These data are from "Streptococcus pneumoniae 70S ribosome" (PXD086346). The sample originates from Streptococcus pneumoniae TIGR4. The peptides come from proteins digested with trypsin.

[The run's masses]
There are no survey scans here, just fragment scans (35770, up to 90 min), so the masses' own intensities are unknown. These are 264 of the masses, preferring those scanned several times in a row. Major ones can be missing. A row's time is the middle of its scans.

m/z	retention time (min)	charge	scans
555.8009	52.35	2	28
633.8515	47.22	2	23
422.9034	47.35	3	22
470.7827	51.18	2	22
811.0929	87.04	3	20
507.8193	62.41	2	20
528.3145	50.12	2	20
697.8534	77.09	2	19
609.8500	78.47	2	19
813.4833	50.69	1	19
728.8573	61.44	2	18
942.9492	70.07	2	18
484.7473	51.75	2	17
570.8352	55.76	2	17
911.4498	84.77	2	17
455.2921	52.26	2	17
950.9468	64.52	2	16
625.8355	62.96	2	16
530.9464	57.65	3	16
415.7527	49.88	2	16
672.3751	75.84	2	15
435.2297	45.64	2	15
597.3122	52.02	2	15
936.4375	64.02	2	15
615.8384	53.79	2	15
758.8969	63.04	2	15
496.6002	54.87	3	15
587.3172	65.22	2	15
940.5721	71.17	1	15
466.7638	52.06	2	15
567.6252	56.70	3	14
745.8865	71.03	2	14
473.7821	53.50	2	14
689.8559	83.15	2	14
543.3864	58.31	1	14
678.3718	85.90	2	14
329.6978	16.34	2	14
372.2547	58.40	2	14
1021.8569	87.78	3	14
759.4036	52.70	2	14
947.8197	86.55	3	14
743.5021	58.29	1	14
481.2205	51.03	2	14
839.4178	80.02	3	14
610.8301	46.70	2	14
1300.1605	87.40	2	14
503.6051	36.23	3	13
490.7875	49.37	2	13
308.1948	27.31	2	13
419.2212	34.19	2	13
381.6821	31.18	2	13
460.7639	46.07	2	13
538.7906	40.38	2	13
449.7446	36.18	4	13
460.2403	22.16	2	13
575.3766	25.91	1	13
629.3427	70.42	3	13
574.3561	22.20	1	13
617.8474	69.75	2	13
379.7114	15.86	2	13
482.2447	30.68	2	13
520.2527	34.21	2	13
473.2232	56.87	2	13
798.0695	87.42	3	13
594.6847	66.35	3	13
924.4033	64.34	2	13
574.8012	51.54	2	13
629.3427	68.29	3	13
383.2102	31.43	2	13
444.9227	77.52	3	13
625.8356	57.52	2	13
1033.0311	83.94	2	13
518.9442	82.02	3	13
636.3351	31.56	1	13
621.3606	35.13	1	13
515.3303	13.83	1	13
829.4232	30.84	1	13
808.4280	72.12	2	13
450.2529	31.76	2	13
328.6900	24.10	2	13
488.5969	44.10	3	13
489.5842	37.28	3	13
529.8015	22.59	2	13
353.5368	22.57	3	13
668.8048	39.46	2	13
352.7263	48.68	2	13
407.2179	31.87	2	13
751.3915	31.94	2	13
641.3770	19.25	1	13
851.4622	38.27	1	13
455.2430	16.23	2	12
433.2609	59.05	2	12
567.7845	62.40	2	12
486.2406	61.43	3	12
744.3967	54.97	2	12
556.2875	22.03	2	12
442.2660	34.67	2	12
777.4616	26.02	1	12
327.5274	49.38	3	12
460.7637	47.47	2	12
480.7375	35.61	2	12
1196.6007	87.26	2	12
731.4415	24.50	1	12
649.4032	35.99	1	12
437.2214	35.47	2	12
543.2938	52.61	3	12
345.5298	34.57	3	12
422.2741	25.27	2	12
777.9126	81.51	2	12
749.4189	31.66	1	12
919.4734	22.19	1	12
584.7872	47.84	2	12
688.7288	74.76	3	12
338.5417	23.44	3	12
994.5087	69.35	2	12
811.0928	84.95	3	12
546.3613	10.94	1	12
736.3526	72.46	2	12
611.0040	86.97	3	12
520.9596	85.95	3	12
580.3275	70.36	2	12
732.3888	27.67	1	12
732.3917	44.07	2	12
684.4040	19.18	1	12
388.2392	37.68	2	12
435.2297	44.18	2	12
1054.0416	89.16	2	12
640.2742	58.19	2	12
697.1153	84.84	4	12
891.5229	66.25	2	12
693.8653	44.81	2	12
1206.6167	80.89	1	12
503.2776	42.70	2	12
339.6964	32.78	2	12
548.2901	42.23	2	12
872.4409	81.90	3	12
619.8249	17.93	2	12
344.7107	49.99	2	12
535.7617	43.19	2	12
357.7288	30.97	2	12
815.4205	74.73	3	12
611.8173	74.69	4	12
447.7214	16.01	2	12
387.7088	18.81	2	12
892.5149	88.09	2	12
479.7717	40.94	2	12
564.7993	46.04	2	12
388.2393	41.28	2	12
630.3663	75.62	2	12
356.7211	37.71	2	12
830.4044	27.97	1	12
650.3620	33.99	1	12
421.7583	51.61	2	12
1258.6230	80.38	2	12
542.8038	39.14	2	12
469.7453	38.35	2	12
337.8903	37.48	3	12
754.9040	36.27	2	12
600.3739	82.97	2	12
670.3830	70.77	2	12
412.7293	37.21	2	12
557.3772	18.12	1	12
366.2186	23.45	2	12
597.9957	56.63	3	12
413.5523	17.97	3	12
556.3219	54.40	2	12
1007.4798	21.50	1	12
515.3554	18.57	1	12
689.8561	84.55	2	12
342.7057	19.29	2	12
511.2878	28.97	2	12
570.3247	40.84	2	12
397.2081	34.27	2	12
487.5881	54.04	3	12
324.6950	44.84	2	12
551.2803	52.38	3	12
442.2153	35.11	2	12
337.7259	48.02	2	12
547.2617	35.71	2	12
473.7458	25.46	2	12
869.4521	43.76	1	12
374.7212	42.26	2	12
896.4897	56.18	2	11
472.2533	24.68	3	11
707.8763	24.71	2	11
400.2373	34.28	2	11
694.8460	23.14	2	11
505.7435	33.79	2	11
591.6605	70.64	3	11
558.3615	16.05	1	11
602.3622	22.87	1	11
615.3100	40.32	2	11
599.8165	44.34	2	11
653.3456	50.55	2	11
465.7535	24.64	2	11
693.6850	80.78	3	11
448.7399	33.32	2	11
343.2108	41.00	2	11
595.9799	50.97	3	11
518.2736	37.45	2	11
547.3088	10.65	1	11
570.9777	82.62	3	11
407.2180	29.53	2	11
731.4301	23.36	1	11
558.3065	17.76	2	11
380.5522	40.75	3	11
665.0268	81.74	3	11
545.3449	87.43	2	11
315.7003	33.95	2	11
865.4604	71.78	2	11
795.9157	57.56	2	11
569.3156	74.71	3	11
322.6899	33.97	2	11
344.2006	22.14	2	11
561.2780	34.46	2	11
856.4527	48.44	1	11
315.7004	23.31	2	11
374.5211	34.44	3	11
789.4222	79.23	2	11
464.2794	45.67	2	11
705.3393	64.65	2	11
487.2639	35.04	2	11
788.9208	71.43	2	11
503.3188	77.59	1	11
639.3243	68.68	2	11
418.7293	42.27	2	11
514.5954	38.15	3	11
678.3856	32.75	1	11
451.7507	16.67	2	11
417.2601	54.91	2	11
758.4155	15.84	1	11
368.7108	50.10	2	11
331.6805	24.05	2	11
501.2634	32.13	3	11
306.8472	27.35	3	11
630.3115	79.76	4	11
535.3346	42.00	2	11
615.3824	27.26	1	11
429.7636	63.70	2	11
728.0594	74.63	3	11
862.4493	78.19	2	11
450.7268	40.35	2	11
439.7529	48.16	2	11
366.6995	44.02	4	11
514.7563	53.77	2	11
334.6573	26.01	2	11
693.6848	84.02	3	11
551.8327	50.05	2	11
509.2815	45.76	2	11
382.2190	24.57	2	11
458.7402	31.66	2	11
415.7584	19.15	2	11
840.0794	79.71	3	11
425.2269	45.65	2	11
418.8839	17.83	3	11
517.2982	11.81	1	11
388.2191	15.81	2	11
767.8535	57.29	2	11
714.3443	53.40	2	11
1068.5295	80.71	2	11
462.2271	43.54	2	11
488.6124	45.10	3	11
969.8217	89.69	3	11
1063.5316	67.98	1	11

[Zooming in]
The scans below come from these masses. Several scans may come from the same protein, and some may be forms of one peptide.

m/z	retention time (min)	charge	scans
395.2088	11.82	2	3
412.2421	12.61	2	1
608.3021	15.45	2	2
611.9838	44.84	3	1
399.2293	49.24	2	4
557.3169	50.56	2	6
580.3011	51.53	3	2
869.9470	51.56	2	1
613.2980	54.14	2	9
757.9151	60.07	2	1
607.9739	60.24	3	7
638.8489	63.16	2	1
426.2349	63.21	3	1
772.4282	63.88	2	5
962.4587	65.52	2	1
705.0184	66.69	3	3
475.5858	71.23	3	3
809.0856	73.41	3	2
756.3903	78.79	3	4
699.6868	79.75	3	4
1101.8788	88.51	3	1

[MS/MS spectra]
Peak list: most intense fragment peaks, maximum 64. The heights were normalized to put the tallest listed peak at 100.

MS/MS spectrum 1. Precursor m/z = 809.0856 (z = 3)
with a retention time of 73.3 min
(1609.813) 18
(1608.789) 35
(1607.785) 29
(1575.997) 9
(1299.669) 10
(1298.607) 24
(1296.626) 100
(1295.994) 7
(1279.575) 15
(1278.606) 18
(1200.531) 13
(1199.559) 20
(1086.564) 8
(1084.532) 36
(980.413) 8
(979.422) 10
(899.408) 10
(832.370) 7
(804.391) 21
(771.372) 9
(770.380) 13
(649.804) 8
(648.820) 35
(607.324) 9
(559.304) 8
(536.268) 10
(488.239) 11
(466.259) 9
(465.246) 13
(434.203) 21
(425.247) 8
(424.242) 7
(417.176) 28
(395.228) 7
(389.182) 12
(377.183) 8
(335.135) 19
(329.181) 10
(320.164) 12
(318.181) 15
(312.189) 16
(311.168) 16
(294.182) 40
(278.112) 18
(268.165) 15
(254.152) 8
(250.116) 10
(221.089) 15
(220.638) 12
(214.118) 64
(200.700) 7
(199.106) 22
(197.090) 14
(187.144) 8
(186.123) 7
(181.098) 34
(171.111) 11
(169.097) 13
Peptide: VNYGVATIPTLPN(+0.98)GKEYAAFGGGK
Conf.: good
Source protein: Maltooligosaccharide ABC transporter solute-binding lipoprotein (malX, P59213)
Interpreted peaks:
  171.111 internal-VA
  181.098 internal-PT-H2O
  186.123 a2
  197.090 b2-NH3
  199.106 internal-PT
  214.118 b2
  250.116 internal-NY-CO
  278.112 internal-NY
  294.182 internal-TIP-H2O
  312.189 internal-TIP
  318.181 y4
  329.181 internal-GVAT
  335.135 internal-NYG
  377.183 b3
  417.176 b4-NH3
  434.203 b4
  465.246 y5
  607.324 y7
  648.820 y13 2+
  770.380 y8
  804.391 y16 2+
  1084.532 y11
  1199.559 y12
  1278.606 y13-H2O
  1279.575 y13-NH3
  1296.626 y13
  1607.785 y16
  1608.789 y16 13C

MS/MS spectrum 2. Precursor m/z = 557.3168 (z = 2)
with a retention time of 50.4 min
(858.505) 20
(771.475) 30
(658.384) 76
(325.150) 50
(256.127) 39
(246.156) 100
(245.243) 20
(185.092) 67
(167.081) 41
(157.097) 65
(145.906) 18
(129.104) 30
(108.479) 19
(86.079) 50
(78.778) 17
Peptide: GVEVADGVVIR
Conf.: tentative
Source protein: a variant or close relative of Glycogen biosynthesis protein GlgD (glgD, A0A0H2UQ67), if the peptide is right
Interpreted peaks:
  129.104 a2
  157.097 b2
  658.384 y6

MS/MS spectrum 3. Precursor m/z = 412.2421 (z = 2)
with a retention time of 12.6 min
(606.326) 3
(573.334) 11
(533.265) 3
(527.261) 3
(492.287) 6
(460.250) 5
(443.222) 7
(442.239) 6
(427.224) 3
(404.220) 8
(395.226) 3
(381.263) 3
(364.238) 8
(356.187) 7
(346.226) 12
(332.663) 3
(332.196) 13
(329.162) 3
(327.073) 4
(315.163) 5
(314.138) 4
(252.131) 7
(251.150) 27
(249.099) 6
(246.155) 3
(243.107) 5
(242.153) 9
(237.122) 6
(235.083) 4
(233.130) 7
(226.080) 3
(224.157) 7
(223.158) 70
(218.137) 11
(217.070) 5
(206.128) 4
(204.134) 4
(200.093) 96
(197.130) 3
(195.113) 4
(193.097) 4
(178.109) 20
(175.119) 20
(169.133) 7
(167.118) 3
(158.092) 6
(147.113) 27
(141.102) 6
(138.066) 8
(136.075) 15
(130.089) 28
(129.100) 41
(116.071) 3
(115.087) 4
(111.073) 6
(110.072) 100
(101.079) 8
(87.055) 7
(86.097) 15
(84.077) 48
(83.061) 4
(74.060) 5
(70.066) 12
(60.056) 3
Peptide: HIIQNAK
Conf.: firm
Source protein: Ribonuclease P protein component (rnpA, Q97NI5)
Interpreted peaks:
  86.097 imm(L/I)
  87.055 imm(N)
  110.072 imm(H)
  111.073 imm(H) 13C
  147.113 y1
  223.158 a2
  251.150 b2
  315.163 y3-NH3
  332.196 y3
  346.226 b3-H2O
  364.238 b3
  442.239 y4-H2O
  443.222 y4-NH3
  460.250 y4
  492.287 b4
  573.334 y5
  606.326 b5

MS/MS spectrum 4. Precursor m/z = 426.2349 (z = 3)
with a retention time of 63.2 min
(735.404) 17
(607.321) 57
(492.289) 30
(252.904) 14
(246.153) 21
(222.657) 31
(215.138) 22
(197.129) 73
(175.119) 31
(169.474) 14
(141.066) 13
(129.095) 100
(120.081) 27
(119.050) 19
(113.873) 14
Peptide: EIADLKDFVAR
Conf.: firm
Source protein: ABC transporter, ATP-binding protein (SP_0770, A0A0H2UPF2)
Interpreted peaks:
  120.081 imm(F)
  175.119 y1
  215.138 a2
  246.153 y2
  492.289 y4
  607.321 y5
  735.404 y6

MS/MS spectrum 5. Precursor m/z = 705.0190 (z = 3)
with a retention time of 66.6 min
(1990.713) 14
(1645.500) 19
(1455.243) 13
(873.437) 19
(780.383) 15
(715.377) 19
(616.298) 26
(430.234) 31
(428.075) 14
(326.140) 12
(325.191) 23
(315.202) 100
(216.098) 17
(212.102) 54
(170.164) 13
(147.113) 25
Peptide: NTQPLPNISQM(+15.99)SAVWDPAK
Conf.: good
Source protein: Maltooligosaccharide ABC transporter solute-binding lipoprotein (malX, P59213)
Interpreted peaks:
  147.113 y1
  212.102 internal-PN
  216.098 b2
  315.202 y3
  326.140 b3-H2O
  430.234 y4
  616.298 y5
  715.377 y6
  780.383 y14 2+
  873.437 y8

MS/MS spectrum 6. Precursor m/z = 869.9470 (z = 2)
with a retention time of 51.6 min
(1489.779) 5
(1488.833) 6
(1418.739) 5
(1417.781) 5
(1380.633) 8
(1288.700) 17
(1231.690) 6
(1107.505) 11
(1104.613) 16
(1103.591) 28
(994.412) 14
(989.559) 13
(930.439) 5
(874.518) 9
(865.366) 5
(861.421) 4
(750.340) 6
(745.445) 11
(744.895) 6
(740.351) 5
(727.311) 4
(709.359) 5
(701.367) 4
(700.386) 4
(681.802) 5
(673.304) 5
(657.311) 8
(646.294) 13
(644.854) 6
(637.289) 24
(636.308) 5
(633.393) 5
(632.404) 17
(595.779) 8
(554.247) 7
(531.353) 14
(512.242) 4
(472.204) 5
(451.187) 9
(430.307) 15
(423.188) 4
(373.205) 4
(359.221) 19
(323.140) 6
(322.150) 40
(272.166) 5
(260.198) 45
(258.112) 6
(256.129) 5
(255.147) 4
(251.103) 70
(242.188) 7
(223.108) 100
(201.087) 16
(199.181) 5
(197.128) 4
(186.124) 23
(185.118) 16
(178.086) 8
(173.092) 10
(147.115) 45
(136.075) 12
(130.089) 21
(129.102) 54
Peptide: SYAEGKNDELTTAVIK
Conf.: firm
Source protein: Maltooligosaccharide ABC transporter solute-binding lipoprotein (malX, P59213)
Interpreted peaks:
  129.102 y1-H2O
  136.075 imm(Y)
  147.115 y1
  173.092 internal-TA
  186.124 internal-GK
  201.087 internal-AE
  223.108 a2
  242.188 y2-H2O
  251.103 b2
  260.198 y2
  423.188 a4
  430.307 y4
  451.187 b4
  472.204 internal-NDEL
  531.353 y5
  554.247 b10 2+
  595.779 b11-H2O 2+
  632.404 y6
  636.308 b6
  644.854 y12 2+
  646.294 b12-H2O 2+
  681.802 b13-H2O 2+
  700.386 y13-H2O 2+
  740.351 b14 2+
  744.895 y14 2+
  750.340 b7
  861.421 parent-NH3 2+
  865.366 b8
  874.518 y8
  989.559 y9
  994.412 b9
  1103.591 y10
  1107.505 b10
  1231.690 y11
  1288.700 y12
  1380.633 b13
  1417.781 y13

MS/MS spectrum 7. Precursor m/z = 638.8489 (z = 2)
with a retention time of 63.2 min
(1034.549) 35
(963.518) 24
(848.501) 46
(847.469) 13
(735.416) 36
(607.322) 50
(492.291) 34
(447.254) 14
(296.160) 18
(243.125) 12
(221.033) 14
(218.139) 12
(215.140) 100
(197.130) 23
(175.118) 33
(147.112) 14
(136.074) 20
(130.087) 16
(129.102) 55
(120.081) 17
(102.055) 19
Same neutral mass as scan 4, at another charge and at about the same time. Recurring here: that scan's y1, y4, y5 and y6.
Peptide: EIADLKDFVAR
Conf.: firm
Source protein: ABC transporter, ATP-binding protein (SP_0770, A0A0H2UPF2)
Interpreted peaks:
  102.055 a1
  120.081 imm(F)
  175.118 y1
  215.140 a2
  296.160 b3-H2O
  492.291 y4
  607.322 y5
  735.416 y6
  848.501 y7
  963.518 y8
  1034.549 y9

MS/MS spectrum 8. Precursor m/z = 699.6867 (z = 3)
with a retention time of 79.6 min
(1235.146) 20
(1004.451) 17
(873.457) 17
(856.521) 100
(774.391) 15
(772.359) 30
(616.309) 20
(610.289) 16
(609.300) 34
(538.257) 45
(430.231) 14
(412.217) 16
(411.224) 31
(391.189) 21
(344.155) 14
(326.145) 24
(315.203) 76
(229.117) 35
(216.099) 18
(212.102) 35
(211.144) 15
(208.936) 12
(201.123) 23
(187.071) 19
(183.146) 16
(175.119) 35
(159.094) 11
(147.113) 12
Relative to scan 5, this peptide measures about 16.00 Da lighter. Shared peaks include scan 5's b2, y1, y3, y4, y5 and y8.
Peptide: NTQPLPNISQMSAVWDPAK
Conf.: good
Source protein: Maltooligosaccharide ABC transporter solute-binding lipoprotein (malX, P59213)
Interpreted peaks:
  147.113 y1
  159.094 imm(W)
  201.123 y2-NH3
  216.099 b2
  315.203 y3
  326.145 b3-H2O
  344.155 b3
  412.217 y4-H2O
  430.231 y4
  610.289 y11 2+
  616.309 y5
  873.457 y8

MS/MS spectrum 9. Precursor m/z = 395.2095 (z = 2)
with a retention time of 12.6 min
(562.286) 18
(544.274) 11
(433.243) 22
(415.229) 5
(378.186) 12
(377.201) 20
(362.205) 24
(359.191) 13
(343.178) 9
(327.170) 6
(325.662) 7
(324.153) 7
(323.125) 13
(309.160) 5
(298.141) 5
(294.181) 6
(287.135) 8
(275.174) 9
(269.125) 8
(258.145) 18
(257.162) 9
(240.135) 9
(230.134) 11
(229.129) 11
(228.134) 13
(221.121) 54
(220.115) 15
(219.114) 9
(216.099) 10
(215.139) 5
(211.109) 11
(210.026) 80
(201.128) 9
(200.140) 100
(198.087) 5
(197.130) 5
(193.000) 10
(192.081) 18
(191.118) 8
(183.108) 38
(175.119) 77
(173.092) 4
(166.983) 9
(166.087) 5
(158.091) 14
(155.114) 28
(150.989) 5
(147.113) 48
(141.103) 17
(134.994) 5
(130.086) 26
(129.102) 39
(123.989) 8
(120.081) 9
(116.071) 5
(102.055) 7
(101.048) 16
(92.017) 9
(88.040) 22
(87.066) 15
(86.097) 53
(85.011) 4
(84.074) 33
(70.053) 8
Peptide: NLEASQK
Conf.: good
Source protein: Maltooligosaccharide ABC transporter solute-binding lipoprotein (malX, P59213)
Interpreted peaks:
  86.097 imm(L/I)
  102.055 imm(E)
  129.102 y1-H2O
  130.086 y1-NH3
  147.113 y1
  200.140 a2
  211.109 b2-NH3
  228.134 b2
  257.162 y2-H2O
  258.145 y2-NH3
  269.125 internal-ASQ-H2O
  275.174 y2
  287.135 internal-ASQ
  362.205 y3
  415.229 y4-H2O
  433.243 y4
  544.274 y5-H2O
  562.286 y5

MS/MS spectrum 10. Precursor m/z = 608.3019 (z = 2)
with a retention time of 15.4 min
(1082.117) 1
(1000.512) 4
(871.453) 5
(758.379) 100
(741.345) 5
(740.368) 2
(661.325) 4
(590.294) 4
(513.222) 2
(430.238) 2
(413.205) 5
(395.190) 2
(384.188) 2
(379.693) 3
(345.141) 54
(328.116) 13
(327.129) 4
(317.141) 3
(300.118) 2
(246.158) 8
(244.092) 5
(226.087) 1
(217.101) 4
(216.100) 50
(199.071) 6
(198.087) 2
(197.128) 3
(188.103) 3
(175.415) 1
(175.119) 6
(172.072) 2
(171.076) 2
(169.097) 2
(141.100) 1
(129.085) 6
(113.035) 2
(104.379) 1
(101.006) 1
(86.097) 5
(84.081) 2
Peptide: TNEIPANTEAR
Conf.: firm
Source protein: Maltooligosaccharide ABC transporter solute-binding lipoprotein (malX, P59213)
Interpreted peaks:
  86.097 imm(L/I)
  169.097 internal-PA
  175.119 y1
  188.103 a2
  198.087 b2-H2O
  199.071 b2-NH3
  216.100 b2
  244.092 internal-NE
  246.158 y2
  317.141 a3
  327.129 b3-H2O
  328.116 b3-NH3
  345.141 b3
  379.693 y7 2+
  384.188 internal-PANT
  590.294 y5
  661.325 y6
  740.368 b7
  741.345 y7-NH3
  758.379 y7
  871.453 y8
  1000.512 y9

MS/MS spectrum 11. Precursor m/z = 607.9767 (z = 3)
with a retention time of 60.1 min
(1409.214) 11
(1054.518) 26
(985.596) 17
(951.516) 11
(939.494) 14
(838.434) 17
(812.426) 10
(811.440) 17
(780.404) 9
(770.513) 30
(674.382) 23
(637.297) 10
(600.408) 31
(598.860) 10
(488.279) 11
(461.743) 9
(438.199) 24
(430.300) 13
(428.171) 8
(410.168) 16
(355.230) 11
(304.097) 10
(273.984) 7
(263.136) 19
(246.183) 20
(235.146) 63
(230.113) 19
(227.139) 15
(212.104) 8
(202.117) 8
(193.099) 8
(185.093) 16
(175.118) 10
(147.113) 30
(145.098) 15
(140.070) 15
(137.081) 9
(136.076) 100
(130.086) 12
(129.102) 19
Peptide: YVTAGYLDQHSVLAER
Conf.: good
Source protein: ABC transporter, ATP-binding protein (SP_0770, A0A0H2UPF2)
Interpreted peaks:
  136.076 imm(Y)
  137.081 imm(Y) 13C
  175.118 y1
  235.146 a2
  263.136 b2
  461.743 y8-NH3 2+
  488.279 y4
  637.297 b6-H2O
  674.382 y6
  780.404 y14 2+
  811.440 y7
  939.494 y8
  1054.518 y9
Likely co-fragmented peptide: QTGGTGLGLAIVK (2+), giving y1 147.113, b2 230.113, y4 430.300, y6 600.408, y8 770.513, y11 985.596

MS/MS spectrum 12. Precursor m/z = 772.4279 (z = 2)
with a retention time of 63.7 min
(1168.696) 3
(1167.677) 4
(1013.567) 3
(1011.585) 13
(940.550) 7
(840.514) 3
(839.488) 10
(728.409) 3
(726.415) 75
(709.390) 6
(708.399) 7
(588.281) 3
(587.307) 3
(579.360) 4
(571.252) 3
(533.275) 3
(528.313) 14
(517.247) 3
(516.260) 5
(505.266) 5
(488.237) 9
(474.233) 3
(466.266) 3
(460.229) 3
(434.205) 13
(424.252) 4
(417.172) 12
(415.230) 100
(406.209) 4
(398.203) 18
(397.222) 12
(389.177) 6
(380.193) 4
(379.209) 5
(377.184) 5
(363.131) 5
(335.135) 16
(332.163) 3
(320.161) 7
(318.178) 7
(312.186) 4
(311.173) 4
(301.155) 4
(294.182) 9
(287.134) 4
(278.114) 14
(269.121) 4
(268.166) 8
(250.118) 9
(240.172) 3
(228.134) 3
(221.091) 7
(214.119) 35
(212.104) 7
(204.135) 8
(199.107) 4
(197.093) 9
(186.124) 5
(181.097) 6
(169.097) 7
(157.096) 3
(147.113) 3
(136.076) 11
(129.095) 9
Against scan 1, the neutral mass is about 881.39 Da lighter. The peaks in common include that scan's b2, b3 and b4. Shifted by that mass: scan 1's y13 to 415.230 (y4 here).
Peptide: VNYGVATIPTLPNGK
Conf.: firm
Source protein: Maltooligosaccharide ABC transporter solute-binding lipoprotein (malX, P59213)
Interpreted peaks:
  136.076 imm(Y)
  147.113 y1
  157.096 internal-GV
  181.097 internal-PT-H2O
  186.124 a2
  197.093 b2-NH3
  199.107 internal-PT
  204.135 y2
  212.104 internal-PN
  214.119 b2
  221.091 internal-YG
  228.134 internal-GVA
  250.118 internal-NY-CO
  278.114 internal-NY
  301.155 y3-NH3
  318.178 y3
  320.161 internal-YGV
  335.135 internal-NYG
  377.184 b3
  397.222 y4-H2O
  398.203 y4-NH3
  406.209 a4
  415.230 y4
  417.172 b4-NH3
  434.205 b4
  528.313 y5
  533.275 b5
  708.399 y7-H2O
  709.390 y7-NH3
  726.415 y7
  940.550 y9
  1011.585 y10
  1167.677 y12

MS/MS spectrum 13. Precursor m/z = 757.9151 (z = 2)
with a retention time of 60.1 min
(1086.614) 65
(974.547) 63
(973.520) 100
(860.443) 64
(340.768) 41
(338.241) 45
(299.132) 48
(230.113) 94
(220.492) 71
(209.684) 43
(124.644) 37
Peptide: TQAQILSVEIQER
Conf.: good
Source protein: Methyltransferase small domain-containing protein (SP_1536, A0A0H2UQS7)
Interpreted peaks:
  230.113 b2
  860.443 y7
  973.520 y8
  1086.614 y9

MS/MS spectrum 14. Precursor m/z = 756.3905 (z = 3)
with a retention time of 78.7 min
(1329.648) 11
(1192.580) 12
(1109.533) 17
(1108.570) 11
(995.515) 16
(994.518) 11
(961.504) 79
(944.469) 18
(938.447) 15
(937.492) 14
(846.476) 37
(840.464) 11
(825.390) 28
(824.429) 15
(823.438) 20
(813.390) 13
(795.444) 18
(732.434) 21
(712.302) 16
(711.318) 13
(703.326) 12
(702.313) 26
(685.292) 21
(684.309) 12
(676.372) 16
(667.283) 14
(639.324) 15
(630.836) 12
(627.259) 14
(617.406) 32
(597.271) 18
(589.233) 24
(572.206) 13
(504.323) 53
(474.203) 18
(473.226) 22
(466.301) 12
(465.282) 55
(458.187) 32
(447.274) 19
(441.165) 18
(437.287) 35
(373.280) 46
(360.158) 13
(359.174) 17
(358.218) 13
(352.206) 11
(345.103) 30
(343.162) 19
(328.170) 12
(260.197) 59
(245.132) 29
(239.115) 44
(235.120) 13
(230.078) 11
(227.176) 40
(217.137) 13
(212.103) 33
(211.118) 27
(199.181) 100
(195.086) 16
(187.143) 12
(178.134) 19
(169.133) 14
Peptide: none found

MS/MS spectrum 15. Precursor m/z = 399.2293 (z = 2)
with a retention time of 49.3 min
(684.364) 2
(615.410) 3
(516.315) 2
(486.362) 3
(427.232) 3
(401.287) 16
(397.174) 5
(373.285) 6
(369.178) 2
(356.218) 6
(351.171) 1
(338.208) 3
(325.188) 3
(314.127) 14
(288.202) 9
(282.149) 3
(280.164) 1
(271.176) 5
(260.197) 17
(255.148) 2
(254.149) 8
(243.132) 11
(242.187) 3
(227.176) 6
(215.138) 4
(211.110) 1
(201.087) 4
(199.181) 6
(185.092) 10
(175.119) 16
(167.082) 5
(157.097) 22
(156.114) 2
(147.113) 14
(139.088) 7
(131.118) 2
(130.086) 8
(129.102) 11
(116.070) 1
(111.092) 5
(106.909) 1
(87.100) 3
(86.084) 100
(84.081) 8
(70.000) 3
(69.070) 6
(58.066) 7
Peptide: no peptide assigned

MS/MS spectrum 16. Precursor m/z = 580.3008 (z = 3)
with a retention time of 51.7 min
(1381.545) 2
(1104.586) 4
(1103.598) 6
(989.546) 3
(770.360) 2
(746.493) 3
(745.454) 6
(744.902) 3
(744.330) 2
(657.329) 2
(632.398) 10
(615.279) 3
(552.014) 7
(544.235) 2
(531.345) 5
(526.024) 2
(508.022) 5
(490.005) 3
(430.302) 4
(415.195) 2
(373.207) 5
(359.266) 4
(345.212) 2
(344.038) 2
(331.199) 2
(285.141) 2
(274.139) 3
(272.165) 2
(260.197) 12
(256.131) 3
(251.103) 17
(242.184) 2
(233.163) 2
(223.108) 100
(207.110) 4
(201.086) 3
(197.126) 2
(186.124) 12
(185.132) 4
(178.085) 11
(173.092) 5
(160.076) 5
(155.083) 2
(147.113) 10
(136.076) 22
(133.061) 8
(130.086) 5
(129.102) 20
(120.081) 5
The same neutral mass as scan 6, in a different charge state and at about the same time. Shared peaks include scan 6's y1, y2, y4, y5, y6, y9, y10 and y14 2+.
Peptide: SYAEGKNDELTTAVIK
Conf.: firm
Source protein: Maltooligosaccharide ABC transporter solute-binding lipoprotein (malX, P59213)
Interpreted peaks:
  129.102 y1-H2O
  130.086 y1-NH3
  136.076 imm(Y)
  147.113 y1
  155.083 internal-TA-H2O
  173.092 internal-TA
  186.124 internal-GK
  201.086 internal-AE
  223.108 a2
  251.103 b2
  256.131 internal-TTA-H2O
  260.197 y2
  274.139 internal-TTA
  359.266 y3
  373.207 internal-TTAV
  415.195 internal-GKND
  430.302 y4
  531.345 y5
  632.398 y6
  744.902 y14 2+
  989.546 y9
  1103.598 y10

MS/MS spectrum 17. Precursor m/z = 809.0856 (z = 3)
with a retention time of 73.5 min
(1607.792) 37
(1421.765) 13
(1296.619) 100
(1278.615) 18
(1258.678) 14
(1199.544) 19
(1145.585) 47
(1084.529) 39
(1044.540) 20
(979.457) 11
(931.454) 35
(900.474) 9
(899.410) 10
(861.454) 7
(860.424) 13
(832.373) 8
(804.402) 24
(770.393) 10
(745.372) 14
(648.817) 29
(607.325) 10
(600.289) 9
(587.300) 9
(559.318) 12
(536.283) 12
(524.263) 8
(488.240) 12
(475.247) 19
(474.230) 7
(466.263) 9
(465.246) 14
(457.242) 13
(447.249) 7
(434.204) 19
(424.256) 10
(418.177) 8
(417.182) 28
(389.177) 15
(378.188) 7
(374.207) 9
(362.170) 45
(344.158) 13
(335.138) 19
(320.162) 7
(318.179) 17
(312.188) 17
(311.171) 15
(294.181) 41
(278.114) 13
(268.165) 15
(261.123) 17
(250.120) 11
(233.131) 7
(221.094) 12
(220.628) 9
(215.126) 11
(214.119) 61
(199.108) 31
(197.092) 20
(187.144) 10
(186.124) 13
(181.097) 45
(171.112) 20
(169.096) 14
The same precursor as scan 1 and at about the same time. Recurring here: scan 1's y5, y7, y8, y11, y13, y13 2+, y16 and y16 2+.
Peptide: VNYGVATIPTLPN(+0.98)GKEYAAFGGGK
Conf.: firm
Source protein: Maltooligosaccharide ABC transporter solute-binding lipoprotein (malX, P59213)
Interpreted peaks:
  186.124 a2
  197.092 b2-NH3
  214.119 b2
  318.179 y4
  320.162 internal-YGV
  335.138 internal-NYG
  417.182 b4-NH3
  434.204 b4
  465.246 y5
  536.283 y6
  600.289 y12 2+
  607.325 y7
  648.817 y13 2+
  770.393 y8
  804.402 y16 2+
  899.410 y9
  1084.529 y11
  1278.615 y13-H2O
  1296.619 y13
  1607.792 y16

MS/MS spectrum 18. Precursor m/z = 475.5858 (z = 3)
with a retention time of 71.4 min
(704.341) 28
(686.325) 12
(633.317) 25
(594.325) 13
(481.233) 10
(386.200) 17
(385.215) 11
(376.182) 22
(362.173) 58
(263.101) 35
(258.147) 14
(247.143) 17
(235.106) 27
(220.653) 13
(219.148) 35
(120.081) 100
Peptide: FVDFLVATEQQK
Conf.: good
Source protein: Maltooligosaccharide ABC transporter solute-binding lipoprotein (malX, P59213)
Interpreted peaks:
  120.081 imm(F)
  219.148 a2
  235.106 internal-DF-CO
  247.143 b2
  258.147 y2-NH3
  263.101 internal-DF
  362.173 b3
  386.200 y3-NH3
  633.317 y5

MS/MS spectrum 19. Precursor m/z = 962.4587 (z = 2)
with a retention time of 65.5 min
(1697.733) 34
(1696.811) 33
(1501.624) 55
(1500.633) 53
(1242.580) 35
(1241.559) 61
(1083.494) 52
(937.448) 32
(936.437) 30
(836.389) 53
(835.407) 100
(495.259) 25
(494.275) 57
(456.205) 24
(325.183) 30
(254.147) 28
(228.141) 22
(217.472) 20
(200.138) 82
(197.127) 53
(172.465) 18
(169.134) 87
Peptide: NLPVGSDGTFTPEDYVGR
Conf.: good
Source protein: Methionine--tRNA ligase (metG, P67580)
Interpreted peaks:
  169.134 internal-PV-CO
  197.127 internal-PV
  200.138 a2
  254.147 internal-PVG
  325.183 b3
  456.205 internal-PVGSD
  494.275 y4
  835.407 y7
  936.437 y8
  937.448 y8 13C
  1083.494 y9
  1241.559 y11
  1500.633 y14
  1501.624 y14 13C
  1696.811 y16

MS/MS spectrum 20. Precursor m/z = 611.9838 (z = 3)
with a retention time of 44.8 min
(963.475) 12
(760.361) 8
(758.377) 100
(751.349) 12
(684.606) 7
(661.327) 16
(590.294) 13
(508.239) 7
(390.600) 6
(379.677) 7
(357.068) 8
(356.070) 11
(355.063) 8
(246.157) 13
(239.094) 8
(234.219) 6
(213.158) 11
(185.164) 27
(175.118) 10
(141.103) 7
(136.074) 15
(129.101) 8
Relative to scan 10, the neutral mass is about 618.34 Da heavier. Recurring here: scan 10's y1, y2, y5, y6 and y7. Shifted by that mass: scan 10's b3 to 963.475 (b8 here).
Peptide: VLYDKTNEIPANTEAR
Conf.: good
Source protein: Maltooligosaccharide ABC transporter solute-binding lipoprotein (malX, P59213)
Interpreted peaks:
  136.074 imm(Y)
  175.118 y1
  185.164 a2
  213.158 b2
  246.157 y2
  508.239 internal-YDKT
  590.294 y5
  661.327 y6
  758.377 y7
  963.475 b8

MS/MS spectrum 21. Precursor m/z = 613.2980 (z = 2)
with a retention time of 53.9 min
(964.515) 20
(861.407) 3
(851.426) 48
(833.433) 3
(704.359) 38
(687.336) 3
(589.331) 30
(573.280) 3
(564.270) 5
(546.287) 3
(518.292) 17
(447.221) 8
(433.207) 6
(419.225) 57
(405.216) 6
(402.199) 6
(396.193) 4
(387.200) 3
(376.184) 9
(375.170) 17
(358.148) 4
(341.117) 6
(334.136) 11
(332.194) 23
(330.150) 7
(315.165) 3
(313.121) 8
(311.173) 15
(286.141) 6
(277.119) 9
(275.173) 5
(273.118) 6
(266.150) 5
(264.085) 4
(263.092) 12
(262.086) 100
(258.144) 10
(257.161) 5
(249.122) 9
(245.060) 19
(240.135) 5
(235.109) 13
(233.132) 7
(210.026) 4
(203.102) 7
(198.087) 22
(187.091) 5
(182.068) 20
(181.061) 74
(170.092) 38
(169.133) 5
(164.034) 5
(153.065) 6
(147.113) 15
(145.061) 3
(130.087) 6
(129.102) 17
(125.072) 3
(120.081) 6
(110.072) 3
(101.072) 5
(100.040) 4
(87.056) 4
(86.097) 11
Peptide: NM(+15.99)LFDAVSGQK
Conf.: firm
Source protein: Maltooligosaccharide ABC transporter solute-binding lipoprotein (malX, P59213)
Interpreted peaks:
  86.097 imm(L/I)
  87.056 a1
  101.072 imm(Q)
  120.081 imm(F)
  129.102 y1-H2O
  130.087 y1-NH3
  145.061 internal-SG
  147.113 y1
  198.087 b2-CH4SO
  245.060 b2-NH3
  257.161 y2-H2O
  258.144 y2-NH3
  262.086 b2
  273.118 internal-SGQ
  275.173 y2
  286.141 internal-DAV
  311.173 b3-CH4SO
  315.165 y3-NH3
  332.194 y3
  375.170 b3
  376.184 internal-LFD
  402.199 y4-NH3
  419.225 y4
  433.207 internal-FDAV
  518.292 y5
  589.331 y6
  687.336 y7-NH3
  704.359 y7
  851.426 y8
  964.515 y9

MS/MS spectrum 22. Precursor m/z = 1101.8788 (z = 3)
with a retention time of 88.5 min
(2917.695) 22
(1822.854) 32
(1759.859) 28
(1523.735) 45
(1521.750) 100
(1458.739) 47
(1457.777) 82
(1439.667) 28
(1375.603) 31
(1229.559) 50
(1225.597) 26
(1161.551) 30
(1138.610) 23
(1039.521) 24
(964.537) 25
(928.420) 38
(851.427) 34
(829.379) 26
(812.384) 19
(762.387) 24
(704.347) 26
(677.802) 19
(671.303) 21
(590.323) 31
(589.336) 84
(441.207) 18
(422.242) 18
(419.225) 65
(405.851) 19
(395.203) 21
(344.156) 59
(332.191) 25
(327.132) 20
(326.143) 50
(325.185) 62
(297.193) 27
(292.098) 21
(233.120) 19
Relative to scan 21, this peptide measures about 2078.03 Da heavier. Recurring here: that scan's y3, y4, y6, y7 and y8.
Peptide: NTQPLPNISQMSAVWDPAKNM(+15.99)LFDAVSGQK
Conf.: good
Source protein: Maltooligosaccharide ABC transporter solute-binding lipoprotein (malX, P59213)
Interpreted peaks:
  297.193 internal-PAK
  325.185 internal-LPN
  326.143 b3-H2O
  327.132 b3-NH3
  332.191 y3
  344.156 b3
  419.225 y4
  441.207 b4
  589.336 y6
  704.347 y7
  851.427 y8
  1161.551 b21-H2O 2+
  1225.597 y11
  1457.777 y14-CH4SO
  1521.750 y14
  1822.854 y16

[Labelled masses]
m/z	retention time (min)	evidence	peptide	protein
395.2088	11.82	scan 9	NLEASQK	malX
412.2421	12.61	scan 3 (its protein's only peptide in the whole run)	HIIQNAK	rnpA (rests on one peptide)
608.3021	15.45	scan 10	TNEIPANTEAR	malX
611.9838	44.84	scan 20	VLYDKTNEIPANTEAR	malX
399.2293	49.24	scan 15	unknown	-
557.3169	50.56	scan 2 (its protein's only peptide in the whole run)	GVEVADGVVIR (uncertain)	a variant or close relative of glgD, if the peptide is right (rests on one peptide)
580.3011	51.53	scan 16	SYAEGKNDELTTAVIK	malX
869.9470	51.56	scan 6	SYAEGKNDELTTAVIK	malX
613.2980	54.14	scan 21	NM(+15.99)LFDAVSGQK	malX
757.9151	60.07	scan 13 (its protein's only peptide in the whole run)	TQAQILSVEIQER	Methyltransferase small domain-containing protein (A0A0H2UQS7) (rests on one peptide)
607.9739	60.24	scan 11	YVTAGYLDQHSVLAER	ABC transporter, ATP-binding protein (A0A0H2UPF2)
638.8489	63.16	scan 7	EIADLKDFVAR	ABC transporter, ATP-binding protein (A0A0H2UPF2)
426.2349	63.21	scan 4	EIADLKDFVAR	ABC transporter, ATP-binding protein (A0A0H2UPF2)
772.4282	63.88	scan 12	VNYGVATIPTLPNGK	malX
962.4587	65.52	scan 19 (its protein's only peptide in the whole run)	NLPVGSDGTFTPEDYVGR	metG (rests on one peptide)
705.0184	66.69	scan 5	NTQPLPNISQM(+15.99)SAVWDPAK	malX
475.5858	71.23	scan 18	FVDFLVATEQQK	malX
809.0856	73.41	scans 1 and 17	VNYGVATIPTLPN(+0.98)GKEYAAFGGGK	malX
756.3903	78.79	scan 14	unknown	-
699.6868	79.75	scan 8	NTQPLPNISQMSAVWDPAK	malX
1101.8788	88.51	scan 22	NTQPLPNISQMSAVWDPAKNM(+15.99)LFDAVSGQK	malX

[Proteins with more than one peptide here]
- Scans 1, 5, 6, 8, 9, 10, 12, 16, 17, 18, 20, 21 and 22: 10 peptides of Maltooligosaccharide ABC transporter solute-binding lipoprotein (malX, P59213). These scans cover residues 284-307, 317-367 and 371-400 of its 423 residues.
- Scans 4, 7 and 11: 2 peptides of ABC transporter, ATP-binding protein (SP_0770, A0A0H2UPF2). These scans cover residues 65-80 and 267-277 of its 513 residues.